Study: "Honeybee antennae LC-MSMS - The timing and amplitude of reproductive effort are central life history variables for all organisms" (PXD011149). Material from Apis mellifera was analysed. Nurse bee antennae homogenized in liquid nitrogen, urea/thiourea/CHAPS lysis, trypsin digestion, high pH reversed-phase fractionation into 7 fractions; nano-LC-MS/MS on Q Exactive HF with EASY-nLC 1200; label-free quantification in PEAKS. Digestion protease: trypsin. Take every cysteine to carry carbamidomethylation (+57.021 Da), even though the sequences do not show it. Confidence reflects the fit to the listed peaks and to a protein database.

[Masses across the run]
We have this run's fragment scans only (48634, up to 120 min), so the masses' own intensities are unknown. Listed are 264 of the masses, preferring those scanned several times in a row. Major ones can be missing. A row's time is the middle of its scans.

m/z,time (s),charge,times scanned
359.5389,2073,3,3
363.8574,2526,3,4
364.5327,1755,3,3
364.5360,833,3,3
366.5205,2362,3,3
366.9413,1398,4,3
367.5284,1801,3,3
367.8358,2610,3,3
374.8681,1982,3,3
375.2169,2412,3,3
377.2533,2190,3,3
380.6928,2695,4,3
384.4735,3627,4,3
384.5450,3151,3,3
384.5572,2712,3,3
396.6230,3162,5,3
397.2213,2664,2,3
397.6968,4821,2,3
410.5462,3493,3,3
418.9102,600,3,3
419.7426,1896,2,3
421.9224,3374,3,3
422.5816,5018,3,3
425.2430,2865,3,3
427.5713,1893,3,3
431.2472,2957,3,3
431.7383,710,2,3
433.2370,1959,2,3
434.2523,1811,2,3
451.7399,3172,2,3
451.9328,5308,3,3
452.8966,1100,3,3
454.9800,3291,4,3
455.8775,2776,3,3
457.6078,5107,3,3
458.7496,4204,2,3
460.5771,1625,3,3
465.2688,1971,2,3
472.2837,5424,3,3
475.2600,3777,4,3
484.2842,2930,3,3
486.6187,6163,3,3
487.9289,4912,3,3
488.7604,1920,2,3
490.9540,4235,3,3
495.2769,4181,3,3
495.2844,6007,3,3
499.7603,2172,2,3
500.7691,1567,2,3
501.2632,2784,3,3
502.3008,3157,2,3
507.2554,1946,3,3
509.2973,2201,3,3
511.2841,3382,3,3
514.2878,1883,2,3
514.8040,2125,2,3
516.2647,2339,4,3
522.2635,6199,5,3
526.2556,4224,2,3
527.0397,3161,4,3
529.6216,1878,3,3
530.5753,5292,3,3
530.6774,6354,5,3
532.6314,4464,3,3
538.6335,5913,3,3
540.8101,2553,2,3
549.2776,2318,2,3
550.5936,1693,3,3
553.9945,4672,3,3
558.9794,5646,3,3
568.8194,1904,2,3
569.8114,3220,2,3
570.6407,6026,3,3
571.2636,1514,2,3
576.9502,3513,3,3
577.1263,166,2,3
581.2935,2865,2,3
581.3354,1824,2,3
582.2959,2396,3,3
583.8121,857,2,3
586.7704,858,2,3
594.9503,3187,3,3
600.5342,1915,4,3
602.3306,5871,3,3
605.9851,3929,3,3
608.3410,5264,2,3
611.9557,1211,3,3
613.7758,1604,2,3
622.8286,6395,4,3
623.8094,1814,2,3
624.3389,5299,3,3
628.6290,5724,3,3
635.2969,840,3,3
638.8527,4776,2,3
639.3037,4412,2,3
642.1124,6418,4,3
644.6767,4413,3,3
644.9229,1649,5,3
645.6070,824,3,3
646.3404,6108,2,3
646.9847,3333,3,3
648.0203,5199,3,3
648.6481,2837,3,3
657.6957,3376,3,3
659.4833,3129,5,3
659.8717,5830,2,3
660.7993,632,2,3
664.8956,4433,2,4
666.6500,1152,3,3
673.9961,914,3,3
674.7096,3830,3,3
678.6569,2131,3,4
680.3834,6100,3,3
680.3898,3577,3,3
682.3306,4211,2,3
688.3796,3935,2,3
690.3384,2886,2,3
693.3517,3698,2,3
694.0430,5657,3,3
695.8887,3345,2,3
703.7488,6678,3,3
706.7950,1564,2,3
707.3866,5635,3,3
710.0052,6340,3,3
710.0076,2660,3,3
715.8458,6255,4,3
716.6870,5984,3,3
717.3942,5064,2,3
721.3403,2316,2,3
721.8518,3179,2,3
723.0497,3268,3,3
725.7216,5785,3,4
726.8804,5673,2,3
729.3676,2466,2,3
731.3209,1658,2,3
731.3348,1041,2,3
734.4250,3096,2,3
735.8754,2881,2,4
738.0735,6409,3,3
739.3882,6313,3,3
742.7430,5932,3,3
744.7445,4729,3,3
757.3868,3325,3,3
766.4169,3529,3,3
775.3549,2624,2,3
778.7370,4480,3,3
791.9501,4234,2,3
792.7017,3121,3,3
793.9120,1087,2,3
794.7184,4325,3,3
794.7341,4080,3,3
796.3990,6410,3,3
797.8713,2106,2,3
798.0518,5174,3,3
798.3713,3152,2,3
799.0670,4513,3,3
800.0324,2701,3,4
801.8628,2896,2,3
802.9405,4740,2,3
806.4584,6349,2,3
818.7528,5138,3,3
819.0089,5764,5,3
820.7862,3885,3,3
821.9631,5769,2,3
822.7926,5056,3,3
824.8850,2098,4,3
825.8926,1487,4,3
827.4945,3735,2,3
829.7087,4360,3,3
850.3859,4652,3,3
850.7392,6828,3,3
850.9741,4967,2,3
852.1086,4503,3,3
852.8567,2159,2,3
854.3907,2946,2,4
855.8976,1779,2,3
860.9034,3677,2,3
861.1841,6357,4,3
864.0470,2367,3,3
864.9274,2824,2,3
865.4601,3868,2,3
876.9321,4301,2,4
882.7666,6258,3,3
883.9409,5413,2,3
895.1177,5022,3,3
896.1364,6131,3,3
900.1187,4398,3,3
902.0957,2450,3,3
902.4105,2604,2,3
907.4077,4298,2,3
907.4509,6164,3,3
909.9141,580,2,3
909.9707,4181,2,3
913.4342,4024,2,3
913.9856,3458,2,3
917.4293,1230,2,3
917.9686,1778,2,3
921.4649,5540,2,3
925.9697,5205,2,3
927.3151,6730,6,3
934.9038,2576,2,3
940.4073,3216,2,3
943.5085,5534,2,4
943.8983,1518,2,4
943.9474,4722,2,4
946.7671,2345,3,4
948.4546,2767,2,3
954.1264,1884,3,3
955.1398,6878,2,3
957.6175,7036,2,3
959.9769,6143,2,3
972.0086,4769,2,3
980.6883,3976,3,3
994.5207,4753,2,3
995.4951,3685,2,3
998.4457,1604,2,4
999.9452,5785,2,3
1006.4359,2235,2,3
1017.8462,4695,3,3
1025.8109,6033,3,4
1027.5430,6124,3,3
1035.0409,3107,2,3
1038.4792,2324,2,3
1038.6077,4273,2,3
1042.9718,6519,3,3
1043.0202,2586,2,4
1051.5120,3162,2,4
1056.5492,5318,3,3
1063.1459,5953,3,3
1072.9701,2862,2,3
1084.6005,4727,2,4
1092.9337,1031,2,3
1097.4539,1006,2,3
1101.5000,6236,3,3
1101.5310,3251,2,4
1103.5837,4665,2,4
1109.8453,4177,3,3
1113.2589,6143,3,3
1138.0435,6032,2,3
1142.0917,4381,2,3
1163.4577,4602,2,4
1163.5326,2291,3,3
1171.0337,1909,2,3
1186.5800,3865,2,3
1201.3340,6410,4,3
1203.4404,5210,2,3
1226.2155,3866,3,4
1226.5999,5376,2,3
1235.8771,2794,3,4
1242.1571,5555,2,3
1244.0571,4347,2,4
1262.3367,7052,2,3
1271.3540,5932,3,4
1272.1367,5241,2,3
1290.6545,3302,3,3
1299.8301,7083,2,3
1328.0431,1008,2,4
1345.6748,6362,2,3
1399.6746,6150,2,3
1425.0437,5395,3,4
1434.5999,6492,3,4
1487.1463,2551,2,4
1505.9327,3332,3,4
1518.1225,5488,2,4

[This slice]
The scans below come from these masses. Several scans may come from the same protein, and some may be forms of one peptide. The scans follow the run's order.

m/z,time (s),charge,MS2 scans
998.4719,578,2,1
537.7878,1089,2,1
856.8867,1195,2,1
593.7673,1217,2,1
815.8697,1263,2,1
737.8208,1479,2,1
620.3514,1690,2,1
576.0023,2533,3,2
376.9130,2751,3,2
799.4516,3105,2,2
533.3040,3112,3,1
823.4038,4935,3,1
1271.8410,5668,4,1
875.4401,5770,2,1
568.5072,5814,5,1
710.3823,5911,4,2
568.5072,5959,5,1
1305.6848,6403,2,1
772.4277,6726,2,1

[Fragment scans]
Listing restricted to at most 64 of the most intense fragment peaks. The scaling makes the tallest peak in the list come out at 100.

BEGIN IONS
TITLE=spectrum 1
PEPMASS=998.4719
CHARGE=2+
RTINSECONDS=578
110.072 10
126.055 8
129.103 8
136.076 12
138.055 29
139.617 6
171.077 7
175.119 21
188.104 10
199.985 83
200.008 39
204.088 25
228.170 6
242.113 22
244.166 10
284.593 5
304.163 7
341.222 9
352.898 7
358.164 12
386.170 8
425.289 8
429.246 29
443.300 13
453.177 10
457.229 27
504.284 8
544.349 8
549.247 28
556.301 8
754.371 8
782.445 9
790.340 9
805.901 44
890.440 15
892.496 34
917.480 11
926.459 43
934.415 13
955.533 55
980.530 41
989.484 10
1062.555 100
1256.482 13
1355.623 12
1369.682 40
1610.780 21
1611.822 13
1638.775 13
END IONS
Ranked matches: no reliable match

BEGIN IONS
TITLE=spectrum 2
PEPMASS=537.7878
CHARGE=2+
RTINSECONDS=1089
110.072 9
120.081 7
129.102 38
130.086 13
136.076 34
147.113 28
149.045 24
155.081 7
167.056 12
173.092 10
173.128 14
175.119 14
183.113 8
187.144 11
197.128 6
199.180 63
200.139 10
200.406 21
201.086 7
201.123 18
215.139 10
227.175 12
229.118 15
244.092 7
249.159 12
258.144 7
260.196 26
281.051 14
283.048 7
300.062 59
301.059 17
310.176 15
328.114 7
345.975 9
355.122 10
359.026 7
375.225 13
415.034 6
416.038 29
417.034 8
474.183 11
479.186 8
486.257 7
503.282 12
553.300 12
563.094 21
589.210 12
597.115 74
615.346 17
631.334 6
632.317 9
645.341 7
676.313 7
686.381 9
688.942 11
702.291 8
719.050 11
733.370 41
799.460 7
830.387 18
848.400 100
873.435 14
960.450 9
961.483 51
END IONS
Ranked matches:
#1 ILDTEQDLK - 0.99
Identified fragments: 147.113: y1 +K | 260.196: y2 +L | 375.225: y3 +D | 503.282: y4 +Q | 733.370: y6 +TE | 848.400: y7 +D | 961.483: y8 +L | 227.175: b2 +IL | 129.102: y1-18 | 130.086: y1-17 | 486.257: y4-17 | 830.387: y7-18 | 199.180: a2 | 474.183: DTEQ internal

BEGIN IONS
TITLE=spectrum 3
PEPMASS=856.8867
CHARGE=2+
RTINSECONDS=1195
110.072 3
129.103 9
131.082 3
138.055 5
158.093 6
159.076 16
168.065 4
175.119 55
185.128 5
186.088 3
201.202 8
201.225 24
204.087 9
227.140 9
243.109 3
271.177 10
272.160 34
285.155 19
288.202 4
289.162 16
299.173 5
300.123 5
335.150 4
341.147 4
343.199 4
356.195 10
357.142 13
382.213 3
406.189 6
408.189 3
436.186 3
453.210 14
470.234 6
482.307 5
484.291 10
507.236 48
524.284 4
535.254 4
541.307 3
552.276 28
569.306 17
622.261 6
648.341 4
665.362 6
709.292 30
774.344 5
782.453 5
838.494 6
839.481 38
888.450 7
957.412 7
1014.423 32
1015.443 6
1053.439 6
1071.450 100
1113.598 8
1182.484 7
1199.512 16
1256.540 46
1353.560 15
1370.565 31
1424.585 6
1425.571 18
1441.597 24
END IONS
Ranked matches:
#1 SALANGQGGTFSDTACR - 0.99
Identified fragments: 175.119: y1 +R | 335.150: y2 +C | 406.189: y3 +A | 507.236: y4 +T | 622.261: y5 +D | 709.292: y6 +S | 957.412: y8 +TF | 1014.423: y9 +G | 1071.450: y10 +G | 1199.512: y11 +Q | 1256.540: y12 +G | 1370.565: y13 +N | 1441.597: y14 +A | 159.076: b2 +SA | 272.160: b3 +L | 343.199: b4 +A | 158.093: y1-17 | 1053.439: y10-18 | 1182.484: y11-17 | 1353.560: y13-17 | 1424.585: y14-17 | 131.082: a2 | 185.128: AL internal | 186.088: AN internal | 243.109: ANG internal | 299.173: LAN internal | 356.195: LANG internal

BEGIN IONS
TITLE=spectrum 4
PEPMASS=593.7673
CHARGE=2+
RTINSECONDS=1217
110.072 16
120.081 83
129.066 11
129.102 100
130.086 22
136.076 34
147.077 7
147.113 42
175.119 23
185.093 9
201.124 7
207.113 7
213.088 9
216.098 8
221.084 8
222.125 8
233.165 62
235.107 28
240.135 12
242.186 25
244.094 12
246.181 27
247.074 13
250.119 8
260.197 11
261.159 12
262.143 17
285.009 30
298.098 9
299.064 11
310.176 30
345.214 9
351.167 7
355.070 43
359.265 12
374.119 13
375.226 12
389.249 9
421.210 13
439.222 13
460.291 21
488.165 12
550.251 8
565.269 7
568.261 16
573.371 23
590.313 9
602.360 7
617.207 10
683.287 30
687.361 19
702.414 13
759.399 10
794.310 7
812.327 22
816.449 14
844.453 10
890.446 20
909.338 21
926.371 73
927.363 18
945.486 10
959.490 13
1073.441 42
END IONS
Ranked matches:
#1 IFNEDEEYK - 0.99
Identified fragments: 147.113: y1 +K | 310.176: y2 +Y | 439.222: y3 +E | 568.261: y4 +E | 683.287: y5 +D | 812.327: y6 +E | 926.371: y7 +N | 1073.441: y8 +F | 261.159: b2 +IF | 129.102: y1-18 | 130.086: y1-17 | 421.210: y3-18 | 550.251: y4-18 | 909.338: y7-17 | 233.165: a2 | 216.098: NE-28 internal | 244.094: NE internal | 374.119: EDE internal | 488.165: NEDE internal | 120.081: Imm-F | 136.076: Imm-Y

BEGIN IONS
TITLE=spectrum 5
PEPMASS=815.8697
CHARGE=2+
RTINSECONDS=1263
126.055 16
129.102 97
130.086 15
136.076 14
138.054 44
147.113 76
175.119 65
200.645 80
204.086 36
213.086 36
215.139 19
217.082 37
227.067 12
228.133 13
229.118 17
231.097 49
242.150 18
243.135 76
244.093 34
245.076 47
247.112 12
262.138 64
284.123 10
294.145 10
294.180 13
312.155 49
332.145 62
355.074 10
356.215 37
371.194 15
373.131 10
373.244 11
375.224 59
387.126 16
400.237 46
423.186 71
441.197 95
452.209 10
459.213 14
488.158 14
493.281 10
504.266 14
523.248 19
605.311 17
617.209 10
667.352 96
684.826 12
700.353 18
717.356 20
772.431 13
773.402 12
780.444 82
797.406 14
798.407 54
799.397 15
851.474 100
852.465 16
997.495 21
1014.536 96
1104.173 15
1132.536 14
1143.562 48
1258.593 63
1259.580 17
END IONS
Ranked matches:
#1 DEQDEYAINSYKR - 0.99
Identified fragments: 175.119: y1 +R | 667.352: y5 | 780.444: y6 +I | 851.474: y7 +A | 1014.536: y8 +Y | 1143.562: y9 +E | 1258.593: y10 +D | 245.076: b2 +DE | 373.131: b3 +Q | 488.158: b4 +D | 617.209: b5 +E | 997.495: y8-17 | 684.826: y11-18(2+) | 227.067: b2-18 | 217.082: a2 | 136.076: Imm-Y

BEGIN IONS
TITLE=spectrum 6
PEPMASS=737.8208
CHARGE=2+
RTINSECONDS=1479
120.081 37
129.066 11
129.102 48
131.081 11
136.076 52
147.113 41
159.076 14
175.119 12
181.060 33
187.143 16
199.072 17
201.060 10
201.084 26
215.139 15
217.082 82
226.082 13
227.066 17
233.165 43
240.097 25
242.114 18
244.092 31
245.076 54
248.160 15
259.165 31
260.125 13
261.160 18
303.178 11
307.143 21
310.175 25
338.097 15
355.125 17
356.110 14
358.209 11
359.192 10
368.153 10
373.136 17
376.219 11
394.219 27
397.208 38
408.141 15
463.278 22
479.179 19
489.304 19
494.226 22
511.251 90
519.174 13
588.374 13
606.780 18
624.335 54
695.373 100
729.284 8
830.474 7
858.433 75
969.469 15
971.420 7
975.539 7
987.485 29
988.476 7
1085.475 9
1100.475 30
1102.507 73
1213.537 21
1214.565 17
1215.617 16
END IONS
Compared with scan 5, this peptide measures about 156.10 Da lighter. Shared peaks include scan 5's b2 and b3. Moved by the same mass: scan 5's y5 to 511.251 (y4 here), y6 to 624.335 (y5 here), y7 to 695.373 (y6 here), y8 to 858.433 (y7 here), y9 to 987.485 (y8 here).
Ranked matches:
#1 DEQDEYAINSYK - 0.99
Identified fragments: 147.113: y1 +K | 310.175: y2 +Y | 397.208: y3 +S | 511.251: y4 +N | 624.335: y5 +I | 695.373: y6 +A | 858.433: y7 +Y | 987.485: y8 +E | 1102.507: y9 +D | 245.076: b2 +DE | 373.136: b3 +Q | 129.102: y1-18 | 494.226: y4-17 | 969.469: y8-18 | 1085.475: y9-17 | 1213.537: y10-17 | 606.780: y10-18(2+) | 227.066: b2-18 | 355.125: b3-18 | 356.110: b3-17 | 217.082: a2 | 244.092: QD internal | 408.141: DEY internal | 479.179: DEYA internal | 136.076: Imm-Y

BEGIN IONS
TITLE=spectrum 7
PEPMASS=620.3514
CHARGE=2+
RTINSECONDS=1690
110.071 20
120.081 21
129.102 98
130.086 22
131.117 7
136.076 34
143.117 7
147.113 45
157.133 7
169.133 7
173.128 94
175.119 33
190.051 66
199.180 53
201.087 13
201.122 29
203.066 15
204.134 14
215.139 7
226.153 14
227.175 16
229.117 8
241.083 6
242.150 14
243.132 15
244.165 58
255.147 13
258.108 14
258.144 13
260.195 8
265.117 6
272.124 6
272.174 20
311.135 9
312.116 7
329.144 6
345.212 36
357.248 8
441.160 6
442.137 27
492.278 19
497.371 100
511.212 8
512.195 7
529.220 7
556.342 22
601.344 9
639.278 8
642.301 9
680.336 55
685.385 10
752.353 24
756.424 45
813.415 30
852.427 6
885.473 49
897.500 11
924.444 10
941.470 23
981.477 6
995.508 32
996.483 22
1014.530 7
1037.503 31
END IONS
Ranked matches:
#1 ILQEAEAQLPK - 0.99
Identified fragments: 147.113: y1 +K | 244.165: y2 +P | 357.248: y3 +L | 556.342: y5 +AQ | 685.385: y6 +E | 756.424: y7 +A | 885.473: y8 +E | 227.175: b2 +IL | 129.102: y1-18 | 130.086: y1-17 | 226.153: y2-18 | 995.508: y9-18 | 199.180: a2 | 272.124: AEA internal | 311.135: QEA-18 internal | 329.144: QEA internal

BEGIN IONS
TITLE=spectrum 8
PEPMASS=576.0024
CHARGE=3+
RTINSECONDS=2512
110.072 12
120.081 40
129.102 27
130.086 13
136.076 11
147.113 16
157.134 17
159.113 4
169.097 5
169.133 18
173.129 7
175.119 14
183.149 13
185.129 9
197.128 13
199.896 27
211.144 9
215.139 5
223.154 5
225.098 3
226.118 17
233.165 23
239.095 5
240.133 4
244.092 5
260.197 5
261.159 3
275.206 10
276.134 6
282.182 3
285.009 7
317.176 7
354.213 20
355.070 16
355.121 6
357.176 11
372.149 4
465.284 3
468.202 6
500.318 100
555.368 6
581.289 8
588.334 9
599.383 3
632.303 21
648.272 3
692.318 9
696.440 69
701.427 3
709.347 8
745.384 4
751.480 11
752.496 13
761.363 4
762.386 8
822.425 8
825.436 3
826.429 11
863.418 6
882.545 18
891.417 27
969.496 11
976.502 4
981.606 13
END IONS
Ranked matches:
#1 IFQNELVSVPVPQKK - 0.99
Identified fragments: 147.113: y1 +K | 275.206: y2 +K | 500.318: y4 +PQ | 599.383: y5 +V | 696.440: y6 +P | 882.545: y8 +SV | 981.606: y9 +V | 261.159: b2 +IF | 632.303: b5 +QNE | 745.384: b6 +L | 129.102: y1-18 | 130.086: y1-17 | 233.165: a2 | 169.133: VP-28 internal | 197.128: VP internal | 226.118: PQ internal | 244.092: NE internal | 276.134: FQ internal | 354.213: PQK internal | 357.176: NEL internal | 372.149: QNE internal | 120.081: Imm-F

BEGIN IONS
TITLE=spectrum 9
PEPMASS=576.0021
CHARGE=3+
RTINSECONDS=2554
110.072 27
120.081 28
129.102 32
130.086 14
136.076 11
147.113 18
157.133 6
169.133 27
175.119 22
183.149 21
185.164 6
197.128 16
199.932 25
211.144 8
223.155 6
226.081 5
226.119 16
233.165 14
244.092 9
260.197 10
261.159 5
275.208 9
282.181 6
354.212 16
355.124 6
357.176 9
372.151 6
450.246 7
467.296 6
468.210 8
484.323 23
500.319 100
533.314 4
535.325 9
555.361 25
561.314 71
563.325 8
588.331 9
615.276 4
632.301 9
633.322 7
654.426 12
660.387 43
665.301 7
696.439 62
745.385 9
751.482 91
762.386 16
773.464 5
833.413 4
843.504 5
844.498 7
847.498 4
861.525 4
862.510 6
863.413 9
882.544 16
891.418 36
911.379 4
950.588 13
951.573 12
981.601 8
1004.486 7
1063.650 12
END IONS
The same precursor as scan 8. Recurring here: scan 8's b5, b6, y1, y2, y4, y6, y8 and y9.
Ranked matches:
#1 IFQNELVSVPVPQKK - 0.99
Identified fragments: 147.113: y1 +K | 275.208: y2 +K | 500.319: y4 +PQ | 696.439: y6 +PV | 882.544: y8 +SV | 981.601: y9 +V | 261.159: b2 +IF | 632.301: b5 +QNE | 745.385: b6 +L | 129.102: y1-18 | 130.086: y1-17 | 660.387: y12-18(2+) | 615.276: b5-17 | 233.165: a2 | 354.212: PQK internal | 357.176: NEL internal | 372.151: QNE internal | 120.081: Imm-F

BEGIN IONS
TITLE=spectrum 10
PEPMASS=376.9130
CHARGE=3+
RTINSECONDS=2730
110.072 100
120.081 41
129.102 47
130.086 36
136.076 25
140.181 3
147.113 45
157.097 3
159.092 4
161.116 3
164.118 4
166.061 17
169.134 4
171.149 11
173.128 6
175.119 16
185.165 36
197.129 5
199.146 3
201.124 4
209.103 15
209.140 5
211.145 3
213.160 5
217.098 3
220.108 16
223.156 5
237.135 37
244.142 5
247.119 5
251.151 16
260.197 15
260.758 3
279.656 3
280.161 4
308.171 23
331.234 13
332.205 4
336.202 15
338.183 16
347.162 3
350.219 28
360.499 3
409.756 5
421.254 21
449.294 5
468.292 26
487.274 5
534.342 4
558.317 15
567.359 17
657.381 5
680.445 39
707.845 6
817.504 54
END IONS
Ranked matches:
#1 IVVHLVHALK - 0.99
Identified fragments: 147.113: y1 +K | 260.197: y2 +L | 331.234: y3 +A | 468.292: y4 +H | 567.359: y5 +V | 680.445: y6 +L | 817.504: y7 +H | 213.160: b2 +IV | 129.102: y1-18 | 130.086: y1-17 | 185.165: a2 | 171.149: VV-28 internal | 199.146: VV internal | 209.103: HA internal | 209.140: VH-28 internal | 223.156: HL-28 internal | 237.135: VH internal | 251.151: HL internal | 308.171: VHA internal | 336.202: VVH internal | 350.219: VHL internal | 421.254: LVHA internal | 487.274: HLVH internal | 110.072: Imm-H

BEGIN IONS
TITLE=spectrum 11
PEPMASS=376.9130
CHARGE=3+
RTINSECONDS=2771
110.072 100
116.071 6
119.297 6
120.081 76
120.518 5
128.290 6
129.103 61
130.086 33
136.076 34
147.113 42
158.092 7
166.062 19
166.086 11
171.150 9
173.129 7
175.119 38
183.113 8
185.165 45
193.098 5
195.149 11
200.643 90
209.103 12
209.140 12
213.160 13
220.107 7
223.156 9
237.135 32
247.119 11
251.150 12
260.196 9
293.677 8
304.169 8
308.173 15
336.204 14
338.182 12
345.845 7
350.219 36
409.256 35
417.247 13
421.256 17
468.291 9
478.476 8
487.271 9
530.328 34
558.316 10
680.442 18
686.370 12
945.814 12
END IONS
The same precursor as scan 10. Recurring here: that scan's b2, y1, y2, y4 and y6.
Ranked matches:
#1 IVVHLVHALK - 0.99
Identified fragments: 147.113: y1 +K | 260.196: y2 +L | 468.291: y4 +HA | 680.442: y6 +LV | 409.256: y7(2+) +H | 213.160: b2 +IV | 129.103: y1-18 | 130.086: y1-17 | 195.149: b2-18 | 185.165: a2 | 308.173: VHA internal | 336.204: VVH internal | 350.219: VHL internal | 421.256: LVHA internal | 110.072: Imm-H

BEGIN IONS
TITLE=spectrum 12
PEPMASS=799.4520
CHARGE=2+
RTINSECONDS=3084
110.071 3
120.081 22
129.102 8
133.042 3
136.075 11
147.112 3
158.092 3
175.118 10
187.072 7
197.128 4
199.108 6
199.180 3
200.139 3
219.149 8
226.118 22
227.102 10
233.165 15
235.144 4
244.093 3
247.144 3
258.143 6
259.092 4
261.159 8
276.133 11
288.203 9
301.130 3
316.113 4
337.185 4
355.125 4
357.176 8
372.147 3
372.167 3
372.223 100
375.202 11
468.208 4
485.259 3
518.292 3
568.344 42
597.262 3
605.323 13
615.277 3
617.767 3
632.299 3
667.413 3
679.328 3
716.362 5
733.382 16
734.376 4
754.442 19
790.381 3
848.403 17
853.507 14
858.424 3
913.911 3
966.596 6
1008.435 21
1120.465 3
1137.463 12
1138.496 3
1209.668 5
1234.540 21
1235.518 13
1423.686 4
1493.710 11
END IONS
Compared with scan 9, the neutral mass is about 128.10 Da lighter. Recurring here: scan 9's b2, b5 and y1. Moved by the same mass: that scan's y4 to 372.223 (y3 here), y6 to 568.344 (y5 here), y8 to 754.442 (y7 here), y9 to 853.507 (y8 here).
Ranked matches:
#1 IFQNELVSVPVPQK - 0.99
Identified fragments: 147.112: y1 +K | 372.223: y3 +PQ | 568.344: y5 +PV | 667.413: y6 +V | 754.442: y7 +S | 853.507: y8 +V | 966.596: y9 +L | 1209.668: y11 +NE | 261.159: b2 +IF | 632.299: b5 +QNE | 129.102: y1-18 | 258.143: y2-17 | 615.277: b5-17 | 233.165: a2 | 197.128: VP internal | 226.118: PQ internal | 244.093: NE internal | 276.133: FQ internal | 357.176: NEL internal | 372.147: QNE internal | 120.081: Imm-F
Probable second peptide in the scan: VFQVGEEIEEPECDQSTEIR, 3+, precursor 798.70. Ions: 175.118: y1 | 247.144: b2 | 288.203: y2 | 375.202: b3 | 518.292: y4 | 605.323: y5 | 733.382: y6 | 848.403: y7 | 1008.435: y8 | 1234.540: y10

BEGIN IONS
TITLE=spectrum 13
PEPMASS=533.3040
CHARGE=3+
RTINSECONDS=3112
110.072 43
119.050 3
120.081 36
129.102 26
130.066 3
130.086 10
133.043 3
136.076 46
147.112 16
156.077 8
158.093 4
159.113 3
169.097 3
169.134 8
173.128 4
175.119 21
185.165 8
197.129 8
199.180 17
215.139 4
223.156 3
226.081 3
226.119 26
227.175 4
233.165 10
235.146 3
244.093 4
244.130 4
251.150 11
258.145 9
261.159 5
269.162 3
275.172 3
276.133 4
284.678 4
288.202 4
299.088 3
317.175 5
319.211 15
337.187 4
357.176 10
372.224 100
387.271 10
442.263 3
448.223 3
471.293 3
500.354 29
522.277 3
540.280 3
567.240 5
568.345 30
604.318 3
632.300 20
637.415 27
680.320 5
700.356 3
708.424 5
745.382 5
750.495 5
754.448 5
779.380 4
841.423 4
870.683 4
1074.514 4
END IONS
Same neutral mass as scan 12, at another charge and at about the same time. Shared peaks include that scan's b2, b5, y1, y3, y5 and y7.
Ranked matches:
#1 IFQNELVSVPVPQK - 0.99
Identified fragments: 147.112: y1 +K | 275.172: y2 +Q | 372.224: y3 +P | 471.293: y4 +V | 568.345: y5 +P | 284.678: y5(2+) | 754.448: y7 +SV | 261.159: b2 +IF | 632.300: b5 +QNE | 745.382: b6 +L | 129.102: y1-18 | 130.086: y1-17 | 258.145: y2-17 | 233.165: a2 | 357.176: NEL internal | 120.081: Imm-F

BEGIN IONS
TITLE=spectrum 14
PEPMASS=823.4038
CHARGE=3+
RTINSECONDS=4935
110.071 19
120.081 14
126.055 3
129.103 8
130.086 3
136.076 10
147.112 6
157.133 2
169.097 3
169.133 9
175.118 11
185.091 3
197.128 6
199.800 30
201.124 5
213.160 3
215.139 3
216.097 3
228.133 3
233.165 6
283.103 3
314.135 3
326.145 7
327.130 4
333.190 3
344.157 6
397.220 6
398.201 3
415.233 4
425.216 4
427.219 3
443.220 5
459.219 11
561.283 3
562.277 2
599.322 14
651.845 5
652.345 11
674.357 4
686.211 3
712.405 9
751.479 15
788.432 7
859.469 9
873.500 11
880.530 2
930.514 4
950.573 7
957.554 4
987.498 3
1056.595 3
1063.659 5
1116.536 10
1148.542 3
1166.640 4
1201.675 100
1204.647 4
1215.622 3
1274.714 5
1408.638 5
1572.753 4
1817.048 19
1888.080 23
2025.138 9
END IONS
Ranked matches:
#1 DKITEVYMGNVCQAFLGQAPAR - 0.75
#2 other - 0.25
Identified fragments: 175.118: y1 +R | 599.322: y6 | 712.405: y7 +L | 859.469: y8 +F | 930.514: y9 +A | 425.216: b7(2+) | 397.220: y4-17 | 120.081: Imm-F | 136.076: Imm-Y
Probable second peptide in the scan: QTNVPFGLIISPMAR, 2+, precursor 822.45. Ions: 344.157: b3 | 443.220: b4 | 674.357: y6 | 957.554: y9 | 1201.675: y11

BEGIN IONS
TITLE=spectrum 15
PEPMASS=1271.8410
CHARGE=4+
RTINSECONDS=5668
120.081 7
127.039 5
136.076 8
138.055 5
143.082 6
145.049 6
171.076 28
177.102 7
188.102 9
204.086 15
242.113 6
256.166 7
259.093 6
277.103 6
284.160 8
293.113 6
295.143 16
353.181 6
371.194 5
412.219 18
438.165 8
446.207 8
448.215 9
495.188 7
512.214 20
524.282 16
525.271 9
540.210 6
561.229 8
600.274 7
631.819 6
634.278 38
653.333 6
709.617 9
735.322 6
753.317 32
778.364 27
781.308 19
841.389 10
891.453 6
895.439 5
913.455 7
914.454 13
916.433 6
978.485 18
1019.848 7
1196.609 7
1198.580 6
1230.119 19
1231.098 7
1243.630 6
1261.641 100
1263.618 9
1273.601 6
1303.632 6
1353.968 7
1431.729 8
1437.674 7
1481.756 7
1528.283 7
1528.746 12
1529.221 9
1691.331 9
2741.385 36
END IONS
Ranked matches: no peptide assigned

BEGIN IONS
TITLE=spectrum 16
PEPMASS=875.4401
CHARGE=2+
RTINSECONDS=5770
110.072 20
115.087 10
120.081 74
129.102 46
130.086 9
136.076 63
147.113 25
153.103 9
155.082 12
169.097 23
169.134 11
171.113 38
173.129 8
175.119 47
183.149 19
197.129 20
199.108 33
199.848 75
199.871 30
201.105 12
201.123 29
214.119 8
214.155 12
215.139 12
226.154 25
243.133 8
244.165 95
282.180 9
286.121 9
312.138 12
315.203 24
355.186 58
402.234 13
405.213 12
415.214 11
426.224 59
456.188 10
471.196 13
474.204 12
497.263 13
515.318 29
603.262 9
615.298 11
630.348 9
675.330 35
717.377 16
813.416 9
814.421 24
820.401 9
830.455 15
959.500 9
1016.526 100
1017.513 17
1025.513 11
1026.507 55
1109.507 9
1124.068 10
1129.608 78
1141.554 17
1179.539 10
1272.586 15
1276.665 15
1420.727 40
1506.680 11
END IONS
Ranked matches:
#1 TPMGSFLGELSDLSAPK - 0.99
Identified fragments: 147.113: y1 +K | 244.165: y2 +P | 315.203: y3 +A | 402.234: y4 +S | 515.318: y5 +L | 630.348: y6 +D | 717.377: y7 +S | 830.455: y8 +L | 959.500: y9 +E | 1016.526: y10 +G | 1129.608: y11 +L | 1276.665: y12 +F | 1420.727: y14 +GS | 199.108: b2 +TP | 474.204: b5 +MGS | 129.102: y1-18 | 130.086: y1-17 | 226.154: y2-18 | 312.138: b3-18 | 456.188: b5-18 | 603.262: b6-18 | 171.113: a2 | 169.097: AP internal | 173.129: LS-28 internal | 201.123: LS internal | 215.139: EL-28 internal | 243.133: EL internal | 286.121: PMG internal | 405.213: GSFL internal | 120.081: Imm-F

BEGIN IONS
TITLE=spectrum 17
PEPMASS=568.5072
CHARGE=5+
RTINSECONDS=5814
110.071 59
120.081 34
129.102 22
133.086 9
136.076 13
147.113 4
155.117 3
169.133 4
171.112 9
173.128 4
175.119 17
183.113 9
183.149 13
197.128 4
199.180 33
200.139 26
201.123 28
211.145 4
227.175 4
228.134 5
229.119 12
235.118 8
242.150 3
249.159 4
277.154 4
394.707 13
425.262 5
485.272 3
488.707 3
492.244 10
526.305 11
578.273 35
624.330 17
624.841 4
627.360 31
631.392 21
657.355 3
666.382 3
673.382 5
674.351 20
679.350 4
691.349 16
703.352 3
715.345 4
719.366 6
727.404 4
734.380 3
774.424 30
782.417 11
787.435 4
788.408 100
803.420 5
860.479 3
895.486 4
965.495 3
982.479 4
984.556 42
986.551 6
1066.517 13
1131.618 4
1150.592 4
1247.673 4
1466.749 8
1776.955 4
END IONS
Ranked matches:
#1 LLDLDPNKVNIHGGAVSLGHPIGMSGAR - 0.90
Identified fragments: 175.119: y1 +R | 578.273: y6 | 691.349: y7 +I | 788.408: y8 +P | 394.707: y8(2+) | 982.479: y10 +GH | 1466.749: y16 | 965.495: y20(2+) | 227.175: b2 +LL | 199.180: a2 | 110.071: Imm-H
Probable second peptide in the scan: NLTDKFPLFTTIHR, 3+, precursor 568.31. Ions: 228.134: b2 | 425.262: y3 | 526.305: y4 | 627.360: y5 | 719.366: b6 | 774.424: y6 | 984.556: y8

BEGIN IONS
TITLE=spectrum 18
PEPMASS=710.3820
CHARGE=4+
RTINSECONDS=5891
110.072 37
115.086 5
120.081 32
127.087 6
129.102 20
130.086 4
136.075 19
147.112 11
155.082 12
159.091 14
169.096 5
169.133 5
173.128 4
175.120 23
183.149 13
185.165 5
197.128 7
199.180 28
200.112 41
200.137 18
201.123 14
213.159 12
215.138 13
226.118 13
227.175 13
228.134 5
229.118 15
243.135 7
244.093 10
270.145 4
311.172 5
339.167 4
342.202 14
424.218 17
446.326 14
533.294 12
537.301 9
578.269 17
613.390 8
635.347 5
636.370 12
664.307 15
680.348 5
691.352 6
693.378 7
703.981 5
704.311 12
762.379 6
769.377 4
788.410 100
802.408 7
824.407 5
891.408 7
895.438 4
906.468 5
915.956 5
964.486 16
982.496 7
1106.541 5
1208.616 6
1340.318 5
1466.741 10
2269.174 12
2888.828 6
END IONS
The same neutral mass as scan 17, at another charge. Shared peaks include that scan's b2, y1, y6, y7, y8, y10 and y16.
Ranked matches:
#1 LLDLDPNKVNIHGGAVSLGHPIGMSGAR - 0.90
Identified fragments: 175.120: y1 +R | 578.269: y6 | 691.352: y7 +I | 788.410: y8 +P | 982.496: y10 +GH | 1466.741: y16 | 802.408: y17(2+) +H | 915.956: y19(2+) +NI | 2269.174: y23 | 227.175: b2 +LL | 342.202: b3 +D | 964.486: y10-18 | 199.180: a2 | 228.134: GAV internal | 110.072: Imm-H

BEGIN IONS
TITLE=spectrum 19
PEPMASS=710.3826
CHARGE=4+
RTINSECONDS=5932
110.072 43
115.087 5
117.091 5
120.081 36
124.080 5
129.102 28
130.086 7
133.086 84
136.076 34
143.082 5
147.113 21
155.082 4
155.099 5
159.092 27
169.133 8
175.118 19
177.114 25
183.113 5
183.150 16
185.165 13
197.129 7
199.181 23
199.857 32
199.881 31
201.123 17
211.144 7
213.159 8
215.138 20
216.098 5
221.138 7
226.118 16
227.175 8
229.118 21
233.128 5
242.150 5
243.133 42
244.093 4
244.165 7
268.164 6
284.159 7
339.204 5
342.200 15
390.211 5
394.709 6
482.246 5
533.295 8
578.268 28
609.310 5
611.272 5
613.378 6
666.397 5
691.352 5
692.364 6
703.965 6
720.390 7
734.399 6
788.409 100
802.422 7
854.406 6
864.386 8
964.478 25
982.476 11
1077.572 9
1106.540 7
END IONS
Same neutral mass as scan 17, in a different charge state, but 2 min later. The peaks in common include scan 17's b2, y1, y6, y7, y8, y8(2+) and y10.
Ranked matches:
#1 LLDLDPNKVNIHGGAVSLGHPIGMSGAR - 0.90
Identified fragments: 175.118: y1 +R | 390.211: y4 +SGA | 578.268: y6 +GM | 691.352: y7 +I | 788.409: y8 +P | 394.709: y8(2+) | 982.476: y10 +GH | 802.422: y17(2+) | 227.175: b2 +LL | 342.200: b3 +D | 964.478: y10-18 | 1077.572: y11-18 | 199.181: a2 | 216.098: SGA internal | 268.164: PIG internal | 110.072: Imm-H

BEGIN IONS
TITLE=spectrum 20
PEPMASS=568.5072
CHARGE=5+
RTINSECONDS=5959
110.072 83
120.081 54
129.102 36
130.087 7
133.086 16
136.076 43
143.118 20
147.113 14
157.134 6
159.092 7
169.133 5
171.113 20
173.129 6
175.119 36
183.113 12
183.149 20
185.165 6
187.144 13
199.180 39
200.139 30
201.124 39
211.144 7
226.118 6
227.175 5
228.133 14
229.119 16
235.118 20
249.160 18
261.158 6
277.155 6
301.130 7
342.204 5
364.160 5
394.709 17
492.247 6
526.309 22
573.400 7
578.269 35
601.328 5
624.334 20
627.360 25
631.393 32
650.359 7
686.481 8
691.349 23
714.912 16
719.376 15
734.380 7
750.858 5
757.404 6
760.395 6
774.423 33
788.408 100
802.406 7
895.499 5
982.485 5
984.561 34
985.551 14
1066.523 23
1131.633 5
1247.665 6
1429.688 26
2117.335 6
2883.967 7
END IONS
The same precursor as scan 17, but 2 min later. Recurring here: that scan's b2, y1, y6, y7, y8, y8(2+) and y10.
Ranked matches:
#1 LLDLDPNKVNIHGGAVSLGHPIGMSGAR - 0.90
Identified fragments: 175.119: y1 +R | 578.269: y6 | 691.349: y7 +I | 788.408: y8 +P | 394.709: y8(2+) | 982.485: y10 +GH | 802.406: y17(2+) | 227.175: b2 +LL | 342.204: b3 +D | 199.180: a2 | 228.133: GAV internal | 110.072: Imm-H

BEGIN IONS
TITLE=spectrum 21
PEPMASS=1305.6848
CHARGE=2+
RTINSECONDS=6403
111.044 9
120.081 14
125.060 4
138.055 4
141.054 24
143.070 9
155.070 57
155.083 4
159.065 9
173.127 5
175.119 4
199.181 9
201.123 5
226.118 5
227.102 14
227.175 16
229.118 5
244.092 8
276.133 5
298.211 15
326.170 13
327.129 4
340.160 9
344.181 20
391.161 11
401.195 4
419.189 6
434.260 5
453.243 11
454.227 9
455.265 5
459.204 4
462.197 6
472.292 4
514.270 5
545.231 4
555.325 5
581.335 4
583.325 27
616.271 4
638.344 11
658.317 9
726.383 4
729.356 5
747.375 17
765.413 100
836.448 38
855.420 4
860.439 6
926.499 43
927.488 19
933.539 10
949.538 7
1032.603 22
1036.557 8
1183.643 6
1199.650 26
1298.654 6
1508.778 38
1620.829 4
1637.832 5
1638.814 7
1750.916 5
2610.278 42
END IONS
Ranked matches:
#1 IIAFQDTAIEPIDFSIAPSFSISK - 0.99
Identified fragments: 434.260: y4 | 581.335: y5 +F | 765.413: y7 +PS | 836.448: y8 +A | 949.538: y9 +I | 1036.557: y10 +S | 1183.643: y11 +F | 1298.654: y12 +D | 1508.778: y14 +PI | 1637.832: y15 +E | 1750.916: y16 +I | 227.175: b2 +II | 298.211: b3 +A | 860.439: b8 | 1199.650: b11 +IEP | 1620.829: y15-17 | 555.325: b5-18 | 199.181: a2 | 326.170: PID internal | 391.161: FQD internal | 419.189: PSFS internal | 462.197: AFQD internal | 120.081: Imm-F

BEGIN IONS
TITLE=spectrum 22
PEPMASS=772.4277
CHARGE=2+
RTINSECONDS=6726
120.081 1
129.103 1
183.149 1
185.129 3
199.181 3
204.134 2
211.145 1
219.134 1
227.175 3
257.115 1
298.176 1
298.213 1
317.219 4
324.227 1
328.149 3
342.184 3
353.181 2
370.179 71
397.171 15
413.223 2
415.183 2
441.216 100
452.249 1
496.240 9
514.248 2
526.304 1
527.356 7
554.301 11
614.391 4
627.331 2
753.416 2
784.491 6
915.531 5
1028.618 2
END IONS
Ranked matches: unknown

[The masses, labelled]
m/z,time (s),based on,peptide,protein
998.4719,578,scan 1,unknown,-
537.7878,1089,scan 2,ILDTEQDLK,Tubulin-specific chaperone A (A0A7M7LMM3)
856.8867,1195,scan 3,SALANGQGGTFSDTACR,Peflin isoform X1 (A0A7M7GSB3)
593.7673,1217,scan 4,IFNEDEEYK,acetyl-CoA C-acetyltransferase (A0A7M7MX98)
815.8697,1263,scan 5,DEQDEYAINSYKR,acetyl-CoA C-acetyltransferase (A0A7M7MX98)
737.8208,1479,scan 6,DEQDEYAINSYK,acetyl-CoA C-acetyltransferase (A0A7M7MX98)
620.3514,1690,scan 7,ILQEAEAQLPK,Tubulin-specific chaperone A (A0A7M7LMM3)
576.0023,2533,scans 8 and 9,IFQNELVSVPVPQKK,acetyl-CoA C-acetyltransferase (A0A7M7MX98)
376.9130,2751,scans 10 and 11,IVVHLVHALK,acetyl-CoA C-acetyltransferase (A0A7M7MX98)
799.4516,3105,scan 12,IFQNELVSVPVPQK,acetyl-CoA C-acetyltransferase (A0A7M7MX98)
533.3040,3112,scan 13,IFQNELVSVPVPQK,acetyl-CoA C-acetyltransferase (A0A7M7MX98)
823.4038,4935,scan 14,DKITEVYMGNVCQAFLGQAPAR (uncertain),"acetyl-CoA C-acetyltransferase (A0A7M7MX98), if the peptide is right"
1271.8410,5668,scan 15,unknown,-
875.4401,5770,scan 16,TPMGSFLGELSDLSAPK,acetyl-CoA C-acetyltransferase (A0A7M7MX98)
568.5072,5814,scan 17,LLDLDPNKVNIHGGAVSLGHPIGMSGAR,acetyl-CoA C-acetyltransferase (A0A7M7MX98)
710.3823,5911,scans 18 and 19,LLDLDPNKVNIHGGAVSLGHPIGMSGAR,acetyl-CoA C-acetyltransferase (A0A7M7MX98)
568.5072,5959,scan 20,LLDLDPNKVNIHGGAVSLGHPIGMSGAR,acetyl-CoA C-acetyltransferase (A0A7M7MX98)
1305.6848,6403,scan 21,IIAFQDTAIEPIDFSIAPSFSISK,acetyl-CoA C-acetyltransferase (A0A7M7MX98)
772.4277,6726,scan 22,unknown,-

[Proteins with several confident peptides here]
- Scans 2 and 7: 2 peptides of Tubulin-specific chaperone A (725630, A0A7M7LMM3). These scans cover residues 81-89 and 100-110 of its 118 residues.
- Scans 4, 5, 6, 8, 9, 10, 11, 12, 13, 16, 17, 18, 19, 20 and 21: 9 peptides of acetyl-CoA C-acetyltransferase (LOC726218, A0A7M7MX98). These scans cover residues 35-51, 194-206, 215-229, 235-243, 297-320 and 351-388 of its 412 residues. Scan 14 may belong here too.